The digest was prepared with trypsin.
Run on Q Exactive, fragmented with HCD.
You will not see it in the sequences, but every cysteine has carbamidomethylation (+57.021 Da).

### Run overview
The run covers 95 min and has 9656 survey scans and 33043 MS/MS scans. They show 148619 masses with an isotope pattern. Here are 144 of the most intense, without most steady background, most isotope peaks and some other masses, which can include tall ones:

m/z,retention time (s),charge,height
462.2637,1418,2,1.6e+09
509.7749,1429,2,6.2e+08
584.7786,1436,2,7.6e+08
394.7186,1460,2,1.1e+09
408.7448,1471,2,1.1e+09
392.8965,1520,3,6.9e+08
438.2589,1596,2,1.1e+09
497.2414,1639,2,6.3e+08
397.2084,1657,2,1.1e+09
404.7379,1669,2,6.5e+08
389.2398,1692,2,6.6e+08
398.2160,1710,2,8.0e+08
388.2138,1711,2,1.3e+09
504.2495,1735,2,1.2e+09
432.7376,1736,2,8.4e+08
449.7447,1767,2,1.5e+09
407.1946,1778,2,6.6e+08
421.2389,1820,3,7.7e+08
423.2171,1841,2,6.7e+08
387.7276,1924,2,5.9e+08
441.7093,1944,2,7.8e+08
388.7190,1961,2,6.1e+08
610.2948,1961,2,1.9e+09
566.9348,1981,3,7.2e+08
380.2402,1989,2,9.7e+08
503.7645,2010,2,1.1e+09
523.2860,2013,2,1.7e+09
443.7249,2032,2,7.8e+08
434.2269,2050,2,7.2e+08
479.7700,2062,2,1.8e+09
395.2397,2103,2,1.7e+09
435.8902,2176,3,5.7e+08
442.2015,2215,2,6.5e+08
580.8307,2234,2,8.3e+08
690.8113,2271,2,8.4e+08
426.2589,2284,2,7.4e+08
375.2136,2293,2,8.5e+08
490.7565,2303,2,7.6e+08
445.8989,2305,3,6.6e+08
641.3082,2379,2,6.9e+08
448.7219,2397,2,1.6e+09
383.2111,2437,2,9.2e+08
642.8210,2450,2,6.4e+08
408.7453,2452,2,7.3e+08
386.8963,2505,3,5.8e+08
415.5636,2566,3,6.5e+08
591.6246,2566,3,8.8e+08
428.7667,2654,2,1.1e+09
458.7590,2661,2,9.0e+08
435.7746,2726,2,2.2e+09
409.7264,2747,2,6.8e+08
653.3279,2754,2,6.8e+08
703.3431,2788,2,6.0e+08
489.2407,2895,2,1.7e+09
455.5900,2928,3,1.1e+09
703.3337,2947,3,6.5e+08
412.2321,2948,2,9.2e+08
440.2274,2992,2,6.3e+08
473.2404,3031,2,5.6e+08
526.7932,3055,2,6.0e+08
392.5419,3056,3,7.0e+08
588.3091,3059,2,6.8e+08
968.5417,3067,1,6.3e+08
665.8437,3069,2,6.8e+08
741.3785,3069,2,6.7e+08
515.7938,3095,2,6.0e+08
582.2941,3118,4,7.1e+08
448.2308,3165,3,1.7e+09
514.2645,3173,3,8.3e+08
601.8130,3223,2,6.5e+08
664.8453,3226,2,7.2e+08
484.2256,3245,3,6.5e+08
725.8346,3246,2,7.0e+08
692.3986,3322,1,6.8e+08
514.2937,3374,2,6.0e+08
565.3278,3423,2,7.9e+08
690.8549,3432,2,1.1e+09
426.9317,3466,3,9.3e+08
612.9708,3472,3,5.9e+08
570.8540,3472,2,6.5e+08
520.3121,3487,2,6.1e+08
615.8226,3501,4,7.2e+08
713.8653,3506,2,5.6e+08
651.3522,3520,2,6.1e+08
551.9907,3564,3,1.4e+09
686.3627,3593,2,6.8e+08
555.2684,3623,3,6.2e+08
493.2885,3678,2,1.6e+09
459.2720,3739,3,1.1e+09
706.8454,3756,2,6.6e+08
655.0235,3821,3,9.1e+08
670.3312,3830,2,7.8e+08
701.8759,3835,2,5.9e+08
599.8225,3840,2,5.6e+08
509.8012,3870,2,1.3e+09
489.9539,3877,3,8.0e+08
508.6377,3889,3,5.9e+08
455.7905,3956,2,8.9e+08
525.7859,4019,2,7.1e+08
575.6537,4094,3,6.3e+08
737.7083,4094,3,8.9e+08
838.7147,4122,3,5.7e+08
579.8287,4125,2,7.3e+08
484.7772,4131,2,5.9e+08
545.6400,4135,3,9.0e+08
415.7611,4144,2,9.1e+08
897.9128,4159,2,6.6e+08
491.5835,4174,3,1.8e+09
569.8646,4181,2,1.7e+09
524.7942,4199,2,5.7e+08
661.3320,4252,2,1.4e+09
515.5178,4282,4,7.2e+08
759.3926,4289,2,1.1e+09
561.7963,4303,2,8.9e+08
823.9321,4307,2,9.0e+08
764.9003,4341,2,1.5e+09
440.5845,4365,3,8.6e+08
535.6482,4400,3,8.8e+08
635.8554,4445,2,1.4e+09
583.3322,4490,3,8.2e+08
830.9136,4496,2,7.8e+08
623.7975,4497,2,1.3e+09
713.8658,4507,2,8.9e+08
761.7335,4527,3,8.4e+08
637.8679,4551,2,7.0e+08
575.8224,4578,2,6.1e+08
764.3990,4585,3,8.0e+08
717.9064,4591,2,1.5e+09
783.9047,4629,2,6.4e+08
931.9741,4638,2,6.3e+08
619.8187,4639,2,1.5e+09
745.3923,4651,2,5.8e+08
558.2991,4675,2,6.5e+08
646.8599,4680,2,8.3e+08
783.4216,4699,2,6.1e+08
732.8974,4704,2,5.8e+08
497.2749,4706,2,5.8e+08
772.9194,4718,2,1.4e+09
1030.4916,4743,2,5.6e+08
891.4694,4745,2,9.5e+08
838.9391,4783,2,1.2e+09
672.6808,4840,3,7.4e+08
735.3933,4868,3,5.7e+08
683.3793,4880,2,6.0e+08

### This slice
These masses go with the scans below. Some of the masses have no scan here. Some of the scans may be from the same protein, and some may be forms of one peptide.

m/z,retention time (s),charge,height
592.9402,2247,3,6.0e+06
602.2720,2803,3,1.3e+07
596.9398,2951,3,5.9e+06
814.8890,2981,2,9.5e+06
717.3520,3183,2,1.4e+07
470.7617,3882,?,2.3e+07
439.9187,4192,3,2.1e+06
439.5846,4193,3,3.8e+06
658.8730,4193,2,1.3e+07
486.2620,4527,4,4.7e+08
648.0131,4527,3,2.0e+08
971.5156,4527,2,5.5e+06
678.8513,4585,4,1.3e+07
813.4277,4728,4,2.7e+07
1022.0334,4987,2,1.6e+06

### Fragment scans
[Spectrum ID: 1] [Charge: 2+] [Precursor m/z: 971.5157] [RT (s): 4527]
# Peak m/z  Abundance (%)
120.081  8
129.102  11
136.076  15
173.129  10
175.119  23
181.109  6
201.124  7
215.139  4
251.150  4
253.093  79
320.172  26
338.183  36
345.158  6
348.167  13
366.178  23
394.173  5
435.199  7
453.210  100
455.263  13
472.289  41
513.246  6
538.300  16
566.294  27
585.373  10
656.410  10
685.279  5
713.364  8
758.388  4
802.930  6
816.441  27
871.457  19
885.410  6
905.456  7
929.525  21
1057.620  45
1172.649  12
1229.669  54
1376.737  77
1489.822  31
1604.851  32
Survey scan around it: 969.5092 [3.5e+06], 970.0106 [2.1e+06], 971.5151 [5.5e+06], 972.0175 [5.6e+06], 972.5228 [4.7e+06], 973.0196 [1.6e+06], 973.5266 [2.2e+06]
Peak labels:
y(1) 175.119
y(4) 472.289
y(5) 585.373
y(6) 656.410
y(7) 816.441
y(8) 929.525
y(9) 1057.620
y(10) 1172.649
y(11) 1229.669
y(12) 1376.737
y(13) 1489.822
y(14) 1604.851
y(14) 2+ 802.930
y(15) 2+ 871.457
b(2) 201.124
b(3) 338.183
b(4) 453.210
b(5) 566.294
b(6) 713.364
b(8) 885.410
y(4)-NH3 455.263
b(3)-H2O 320.172
b(4)-H2O 435.199
a(2) 173.129
a(5) 538.300
int(LH) 251.150
int(HD) 253.093
int(ICA) 345.158
int(LHD) 366.178
int(HDIF) 513.246
imm F 120.081
Best hit: SLHDIFGDKICALPSLR (prob. 0.99)

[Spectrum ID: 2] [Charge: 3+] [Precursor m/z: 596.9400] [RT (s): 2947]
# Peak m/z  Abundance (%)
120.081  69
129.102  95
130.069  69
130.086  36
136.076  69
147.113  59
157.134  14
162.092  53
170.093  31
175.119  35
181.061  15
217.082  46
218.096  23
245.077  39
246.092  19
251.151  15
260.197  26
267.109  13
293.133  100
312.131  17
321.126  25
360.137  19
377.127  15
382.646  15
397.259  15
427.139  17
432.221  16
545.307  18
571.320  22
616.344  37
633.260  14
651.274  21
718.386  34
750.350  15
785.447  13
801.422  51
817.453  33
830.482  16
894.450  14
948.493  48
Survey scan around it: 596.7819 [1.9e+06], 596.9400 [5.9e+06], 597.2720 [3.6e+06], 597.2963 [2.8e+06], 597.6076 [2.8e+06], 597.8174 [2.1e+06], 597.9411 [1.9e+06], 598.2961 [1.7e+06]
Peak labels:
y(1) 147.113
y(2) 260.197
y(3) 397.259
y(5) 571.320
y(7) 785.447
b(2) 321.126
y(1)-H2O 129.102
y(1)-NH3 130.086
a(1) 162.092
a(2) 293.133
int(SSH) 312.131
int(CEH) 427.139
imm Y 136.076
Best hit: (+26.02)-YMCEHQETISSHLK (prob. 0.35)

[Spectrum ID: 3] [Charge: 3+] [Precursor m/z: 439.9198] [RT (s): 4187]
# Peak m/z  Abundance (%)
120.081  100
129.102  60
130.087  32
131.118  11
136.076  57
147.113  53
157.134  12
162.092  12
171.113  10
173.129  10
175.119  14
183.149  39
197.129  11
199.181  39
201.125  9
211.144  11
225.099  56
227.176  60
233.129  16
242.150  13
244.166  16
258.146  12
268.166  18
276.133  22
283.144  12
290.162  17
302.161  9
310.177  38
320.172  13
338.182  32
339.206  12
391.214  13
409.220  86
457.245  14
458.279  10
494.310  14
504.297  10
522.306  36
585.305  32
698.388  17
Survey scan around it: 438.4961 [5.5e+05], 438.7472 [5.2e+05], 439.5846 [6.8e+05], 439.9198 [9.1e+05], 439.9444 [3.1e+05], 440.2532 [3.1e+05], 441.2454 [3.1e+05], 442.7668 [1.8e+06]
Peak labels:
y(1) 147.113
y(2) 310.177
y(3) 457.245
y(5) 585.305
y(6) 698.388
b(2) 225.099
b(3) 338.182
b(4) 409.220
b(5) 522.306
y(1)-H2O 129.102
y(1)-NH3 130.087
b(3)-H2O 320.172
b(4)-H2O 391.214
b(5)-H2O 504.297
a(5) 494.310
int(LG) 171.113
int(SI-CO) 173.129
int(IP-CO) 183.149
int(SI) 201.125
int(IP) 211.144
int(LGA) 242.150
int(PLG) 268.166
int(GAF) 276.133
int(PLGA) 339.206
imm F 120.081
imm Y 136.076
Best hit: HSIAIPLGAFYK via the M+1 peak (prob. 0.99)

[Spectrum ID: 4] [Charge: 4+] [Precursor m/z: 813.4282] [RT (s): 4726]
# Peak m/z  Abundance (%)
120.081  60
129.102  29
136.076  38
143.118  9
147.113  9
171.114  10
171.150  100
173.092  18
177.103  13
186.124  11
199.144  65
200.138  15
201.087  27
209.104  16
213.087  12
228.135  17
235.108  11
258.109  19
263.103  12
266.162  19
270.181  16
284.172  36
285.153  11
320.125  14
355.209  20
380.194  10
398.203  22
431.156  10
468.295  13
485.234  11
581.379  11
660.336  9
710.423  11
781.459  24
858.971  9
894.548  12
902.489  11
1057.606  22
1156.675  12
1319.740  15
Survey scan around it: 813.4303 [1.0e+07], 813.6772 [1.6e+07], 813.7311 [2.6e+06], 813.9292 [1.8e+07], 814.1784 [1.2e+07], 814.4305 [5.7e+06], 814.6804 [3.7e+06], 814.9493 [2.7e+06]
Peak labels:
y(1) 147.113
y(2) 284.172
y(3) 355.209
y(4) 468.295
y(5) 581.379
y(6) 710.423
y(7) 781.459
y(8) 894.548
y(9) 1057.606
y(10) 1156.675
y(11) 1319.740
y(15) 2+ 858.971
y(16) 2+ 902.489
b(2) 199.144
b(3) 270.181
y(1)-H2O 129.102
y(2)-H2O 266.162
a(2) 171.150
int(VA-CO) 143.118
int(VA) 171.114
int(AE-CO) 173.092
int(GK) 186.124
int(IN-CO) 200.138
int(AE) 201.087
int(AH) 209.104
int(PD) 213.087
int(IN) 228.135
int(FD-CO) 235.108
int(AEG) 258.109
int(FD) 263.103
int(GFD) 320.125
int(PDGK) 398.203
int(PDGKYV) 660.336
imm F 120.081
imm Y 136.076
Best hit: VVAEGFDFANGINISPDGKYVYIAELLAHK (prob. 0.99)

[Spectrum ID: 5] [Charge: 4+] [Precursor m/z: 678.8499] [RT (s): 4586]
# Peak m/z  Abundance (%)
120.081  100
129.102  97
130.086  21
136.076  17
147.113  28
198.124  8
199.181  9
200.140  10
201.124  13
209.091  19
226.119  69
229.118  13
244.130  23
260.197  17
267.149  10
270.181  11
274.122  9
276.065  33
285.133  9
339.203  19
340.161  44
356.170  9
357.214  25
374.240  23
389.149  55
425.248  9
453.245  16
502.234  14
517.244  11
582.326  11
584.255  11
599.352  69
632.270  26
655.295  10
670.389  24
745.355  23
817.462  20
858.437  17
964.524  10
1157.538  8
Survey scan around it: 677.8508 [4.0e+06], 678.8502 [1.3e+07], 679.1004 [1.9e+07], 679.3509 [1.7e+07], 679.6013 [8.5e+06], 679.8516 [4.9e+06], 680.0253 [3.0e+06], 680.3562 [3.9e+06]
Peak labels:
y(1) 147.113
y(2) 260.197
y(3) 374.240
y(5) 599.352
y(6) 670.389
y(7) 817.462
y(8) 964.524
b(2) 244.130
b(3) 357.214
b(4) 517.244
b(5) 632.270
b(6) 745.355
b(7) 858.437
y(1)-H2O 129.102
y(1)-NH3 130.086
y(5)-NH3 582.326
b(2)-H2O 226.119
b(3)-H2O 339.203
int(DL-CO) 201.124
int(DL) 229.118
int(LC) 274.122
int(CD) 276.065
int(HF) 285.133
int(PQN) 340.161
int(HFA) 356.170
int(LCD) 389.149
int(PQNL) 453.245
int(LCDL) 502.234
imm F 120.081
Best hit: DKLCDLLVANNHFAHFFAPQNLK (prob. 0.99)

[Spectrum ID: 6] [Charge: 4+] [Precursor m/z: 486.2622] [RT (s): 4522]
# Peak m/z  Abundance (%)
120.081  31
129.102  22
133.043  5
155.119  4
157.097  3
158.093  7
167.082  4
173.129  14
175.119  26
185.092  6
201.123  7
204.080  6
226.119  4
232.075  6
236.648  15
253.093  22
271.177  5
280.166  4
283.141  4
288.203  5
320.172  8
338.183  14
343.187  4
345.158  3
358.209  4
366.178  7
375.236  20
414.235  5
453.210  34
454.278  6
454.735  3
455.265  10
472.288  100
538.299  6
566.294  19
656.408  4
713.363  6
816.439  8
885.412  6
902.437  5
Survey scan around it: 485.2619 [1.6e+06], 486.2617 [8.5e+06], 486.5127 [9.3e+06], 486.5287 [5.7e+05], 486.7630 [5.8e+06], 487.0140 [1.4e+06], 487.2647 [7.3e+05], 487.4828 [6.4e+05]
The same neutral mass as scan 1, at another charge and at about the same time. Recurring here: that scan's b(4), b(5), b(6), b(8), y(1), y(4), y(6) and y(7).
Peak labels:
y(1) 175.119
y(2) 288.203
y(3) 375.236
y(4) 472.288
y(4) 2+ 236.648
y(6) 656.408
y(7) 816.439
b(2) 201.123
b(3) 338.183
b(4) 453.210
b(5) 566.294
b(6) 713.363
b(8) 885.412
y(1)-NH3 158.093
y(2)-NH3 271.177
y(3)-NH3 358.209
y(4)-H2O 454.278
y(4)-NH3 455.265
b(3)-H2O 320.172
a(2) 173.129
a(5) 538.299
int(PS-CO) 157.097
int(PS-H2O) 167.082
int(PS) 185.092
int(CA-CO) 204.080
int(CA) 232.075
int(HD) 253.093
int(ICA) 345.158
int(LHD) 366.178
int(GDKI) 414.235
imm F 120.081
imm C(cam) 133.043
Best hit: SLHDIFGDKICALPSLR (prob. 0.99)

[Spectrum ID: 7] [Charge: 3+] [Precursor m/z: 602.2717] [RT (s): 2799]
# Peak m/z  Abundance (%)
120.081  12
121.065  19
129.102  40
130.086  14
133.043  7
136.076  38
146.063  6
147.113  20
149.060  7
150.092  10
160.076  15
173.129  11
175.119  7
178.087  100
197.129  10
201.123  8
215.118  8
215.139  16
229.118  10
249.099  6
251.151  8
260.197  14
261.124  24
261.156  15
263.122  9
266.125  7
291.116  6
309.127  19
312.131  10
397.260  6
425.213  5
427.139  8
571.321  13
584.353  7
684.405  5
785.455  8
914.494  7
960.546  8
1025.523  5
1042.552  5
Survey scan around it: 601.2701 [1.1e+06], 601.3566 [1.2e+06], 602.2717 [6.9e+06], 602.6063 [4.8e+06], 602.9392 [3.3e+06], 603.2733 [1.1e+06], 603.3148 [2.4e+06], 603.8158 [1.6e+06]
Peak labels:
y(1) 147.113
y(2) 260.197
y(3) 397.260
y(5) 571.321
y(6) 684.405
y(7) 785.455
y(8) 914.494
y(9) 1042.552
y(1)-H2O 129.102
y(1)-NH3 130.086
y(9)-NH3 1025.523
a(1) 178.087
a(2) 309.127
int(IS-CO) 173.129
int(TI-H2O) 197.129
int(IS) 201.123
int(TI) 215.139
int(HL) 251.151
int(HQ) 266.125
int(SSH) 312.131
int(ISSH) 425.213
int(CEH) 427.139
imm C(cam) 133.043
imm Y 136.076
Best hit: (+42.01)-YMCEHQETISSHLK (prob. 0.85)

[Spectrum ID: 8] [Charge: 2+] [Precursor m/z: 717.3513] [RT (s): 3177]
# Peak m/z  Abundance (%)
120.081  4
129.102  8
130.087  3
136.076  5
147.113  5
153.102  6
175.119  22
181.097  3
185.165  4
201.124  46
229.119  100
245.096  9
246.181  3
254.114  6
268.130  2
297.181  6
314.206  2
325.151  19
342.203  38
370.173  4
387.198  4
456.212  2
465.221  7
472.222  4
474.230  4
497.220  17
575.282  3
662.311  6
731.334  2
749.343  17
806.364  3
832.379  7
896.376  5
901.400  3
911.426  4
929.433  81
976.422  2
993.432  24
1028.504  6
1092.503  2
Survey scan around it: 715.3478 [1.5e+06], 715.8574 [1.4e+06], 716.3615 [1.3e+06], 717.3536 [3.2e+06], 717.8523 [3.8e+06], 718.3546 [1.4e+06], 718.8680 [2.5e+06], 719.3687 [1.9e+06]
Peak labels:
y(1) 175.119
y(3) 387.198
y(4) 474.230
y(5) 575.282
y(6) 662.311
y(7) 749.343
y(8) 896.376
y(9) 993.432
y(9) 2+ 497.220
y(10) 1092.503
b(2) 229.119
b(3) 342.203
y(3)-NH3 370.173
y(7)-H2O 731.334
y(8)-CH4SO 832.379
y(9)-CH4SO 929.433
y(9)-CH4SO 2+ 465.221
y(10)-CH4SO 1028.504
a(2) 201.124
a(3) 314.206
int(PM(+15.99)) 245.096
Best hit: DLLVPM(+15.99)SSTSPDR (prob. 0.99)

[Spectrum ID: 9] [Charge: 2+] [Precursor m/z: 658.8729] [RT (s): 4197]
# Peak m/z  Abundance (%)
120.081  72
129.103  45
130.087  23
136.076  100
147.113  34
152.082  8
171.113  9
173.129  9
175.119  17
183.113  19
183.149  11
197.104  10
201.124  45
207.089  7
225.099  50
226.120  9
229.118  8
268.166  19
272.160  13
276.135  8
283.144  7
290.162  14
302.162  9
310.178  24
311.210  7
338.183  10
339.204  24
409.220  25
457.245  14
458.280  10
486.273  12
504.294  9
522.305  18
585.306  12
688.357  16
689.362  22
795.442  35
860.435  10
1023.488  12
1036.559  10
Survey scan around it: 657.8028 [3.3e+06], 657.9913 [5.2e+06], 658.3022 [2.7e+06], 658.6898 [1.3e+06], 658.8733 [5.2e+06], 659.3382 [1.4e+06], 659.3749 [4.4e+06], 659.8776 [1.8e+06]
Peak labels:
y(1) 147.113
y(2) 310.178
y(3) 457.245
y(5) 585.306
y(7) 795.442
b(2) 225.099
b(3) 338.183
b(4) 409.220
b(5) 522.305
y(1)-H2O 129.103
y(1)-NH3 130.087
b(2)-H2O 207.089
a(2) 197.104
int(LG) 171.113
int(SI-CO) 173.129
int(SI-H2O) 183.113
int(SI) 201.124
int(PLG) 268.166
int(SIA) 272.160
int(GAF) 276.135
int(PLGA) 339.204
int(PLGAF) 486.273
imm F 120.081
imm Y 136.076
Best hit: HSIAIPLGAFYK (prob. 0.99)

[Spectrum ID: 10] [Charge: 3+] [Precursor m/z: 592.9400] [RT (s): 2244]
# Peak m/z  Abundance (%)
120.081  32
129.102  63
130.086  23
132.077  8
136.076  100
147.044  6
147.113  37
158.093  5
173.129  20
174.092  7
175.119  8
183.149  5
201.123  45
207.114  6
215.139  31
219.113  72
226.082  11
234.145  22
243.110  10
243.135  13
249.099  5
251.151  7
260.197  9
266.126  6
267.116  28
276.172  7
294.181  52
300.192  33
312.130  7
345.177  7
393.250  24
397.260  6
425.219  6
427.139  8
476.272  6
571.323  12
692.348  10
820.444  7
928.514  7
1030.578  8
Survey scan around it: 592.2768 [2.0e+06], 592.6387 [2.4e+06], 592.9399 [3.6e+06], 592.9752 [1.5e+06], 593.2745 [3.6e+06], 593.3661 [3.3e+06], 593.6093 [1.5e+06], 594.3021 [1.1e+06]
Peak labels:
y(1) 147.113
y(2) 260.197
y(3) 397.260
y(5) 571.323
y(8) 928.514
y(1)-H2O 129.102
y(1)-NH3 130.086
a(2) 267.116
int(SSH) 312.130
int(ISSH) 425.219
int(CEH) 427.139
imm Y 136.076
Best hit: YMCEHQE(+14.02)TISSHLK (prob. 0.35)

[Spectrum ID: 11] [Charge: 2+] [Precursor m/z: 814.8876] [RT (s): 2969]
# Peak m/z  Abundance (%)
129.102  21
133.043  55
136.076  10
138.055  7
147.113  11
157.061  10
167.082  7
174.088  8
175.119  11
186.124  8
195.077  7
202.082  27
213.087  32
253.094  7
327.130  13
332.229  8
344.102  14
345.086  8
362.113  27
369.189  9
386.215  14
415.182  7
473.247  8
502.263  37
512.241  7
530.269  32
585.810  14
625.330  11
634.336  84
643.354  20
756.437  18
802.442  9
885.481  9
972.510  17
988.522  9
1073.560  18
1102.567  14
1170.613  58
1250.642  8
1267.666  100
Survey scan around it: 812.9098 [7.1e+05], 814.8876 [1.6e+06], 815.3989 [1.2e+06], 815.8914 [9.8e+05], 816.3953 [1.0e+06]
Peak labels:
y(1) 175.119
y(3) 386.215
y(4) 473.247
y(5) 530.269
y(6) 643.354
y(7) 756.437
y(8) 885.481
y(9) 972.510
y(10) 1073.560
y(11) 1170.613
y(11) 2+ 585.810
y(12) 1267.666
y(12) 2+ 634.336
b(2) 202.082
b(3) 362.113
y(3)-NH3 369.189
y(12)-NH3 1250.642
b(3)-H2O 344.102
b(3)-NH3 345.086
a(2) 174.088
int(PTSE) 415.182
imm C(cam) 133.043
Best hit: NSCPPTSELLGSPNR (prob. 0.99)
Probably mixed in: SNPDINWNNLEGKK (2+, m/z 814.90): y(1) 147.113, y(3) 332.229, y(7) 802.442, y(8) 988.522, y(9) 1102.567

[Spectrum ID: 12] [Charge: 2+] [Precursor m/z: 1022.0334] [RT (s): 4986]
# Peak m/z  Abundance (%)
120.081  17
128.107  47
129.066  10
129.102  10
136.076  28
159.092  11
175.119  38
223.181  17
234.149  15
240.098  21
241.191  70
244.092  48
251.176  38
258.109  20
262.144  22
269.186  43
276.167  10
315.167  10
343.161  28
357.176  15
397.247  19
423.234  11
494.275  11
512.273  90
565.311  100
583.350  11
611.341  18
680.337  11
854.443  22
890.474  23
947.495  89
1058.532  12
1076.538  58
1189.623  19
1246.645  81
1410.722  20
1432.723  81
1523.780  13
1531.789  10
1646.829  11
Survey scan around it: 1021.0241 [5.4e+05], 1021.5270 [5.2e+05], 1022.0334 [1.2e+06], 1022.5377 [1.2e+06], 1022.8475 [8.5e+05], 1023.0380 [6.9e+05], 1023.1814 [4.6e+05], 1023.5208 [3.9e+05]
Peak labels:
y(1) 175.119
y(2) 276.167
y(3) 423.234
y(4) 494.275
y(5) 565.311
y(6) 680.337
y(8) 890.474
y(9) 947.495
y(10) 1076.538
y(11) 1189.623
y(12) 1246.645
y(13) 1432.723
y(14) 1531.789
y(15) 1646.829
b(2) 269.186
b(3) 397.247
b(4) 512.273
b(5) 611.341
b(7) 854.443
y(10)-H2O 1058.532
b(2)-H2O 251.176
a(1) 128.107
a(2) 241.191
a(5) 583.350
int(QD) 244.092
int(DAA) 258.109
int(QDV) 343.161
int(IQD) 357.176
imm F 120.081
imm W 159.092
Best hit: (+42.01)-LIQDVWGIEGPIDAAFTR (prob. 0.85)

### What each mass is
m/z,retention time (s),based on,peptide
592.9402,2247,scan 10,YMCEHQE(+14.02)TISSHLK (only a guess)
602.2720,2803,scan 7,(+42.01)-YMCEHQETISSHLK
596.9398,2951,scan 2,(+26.02)-YMCEHQETISSHLK (only a guess)
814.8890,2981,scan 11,NSCPPTSELLGSPNR
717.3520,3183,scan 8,DLLVPM(+15.99)SSTSPDR
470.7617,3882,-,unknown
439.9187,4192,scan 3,HSIAIPLGAFYK via the M+1 peak
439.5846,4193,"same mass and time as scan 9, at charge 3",HSIAIPLGAFYK
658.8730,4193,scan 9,HSIAIPLGAFYK
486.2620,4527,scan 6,SLHDIFGDKICALPSLR
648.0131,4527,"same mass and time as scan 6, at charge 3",SLHDIFGDKICALPSLR
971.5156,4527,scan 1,SLHDIFGDKICALPSLR
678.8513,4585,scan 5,DKLCDLLVANNHFAHFFAPQNLK
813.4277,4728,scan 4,VVAEGFDFANGINISPDGKYVYIAELLAHK
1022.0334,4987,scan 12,(+42.01)-LIQDVWGIEGPIDAAFTR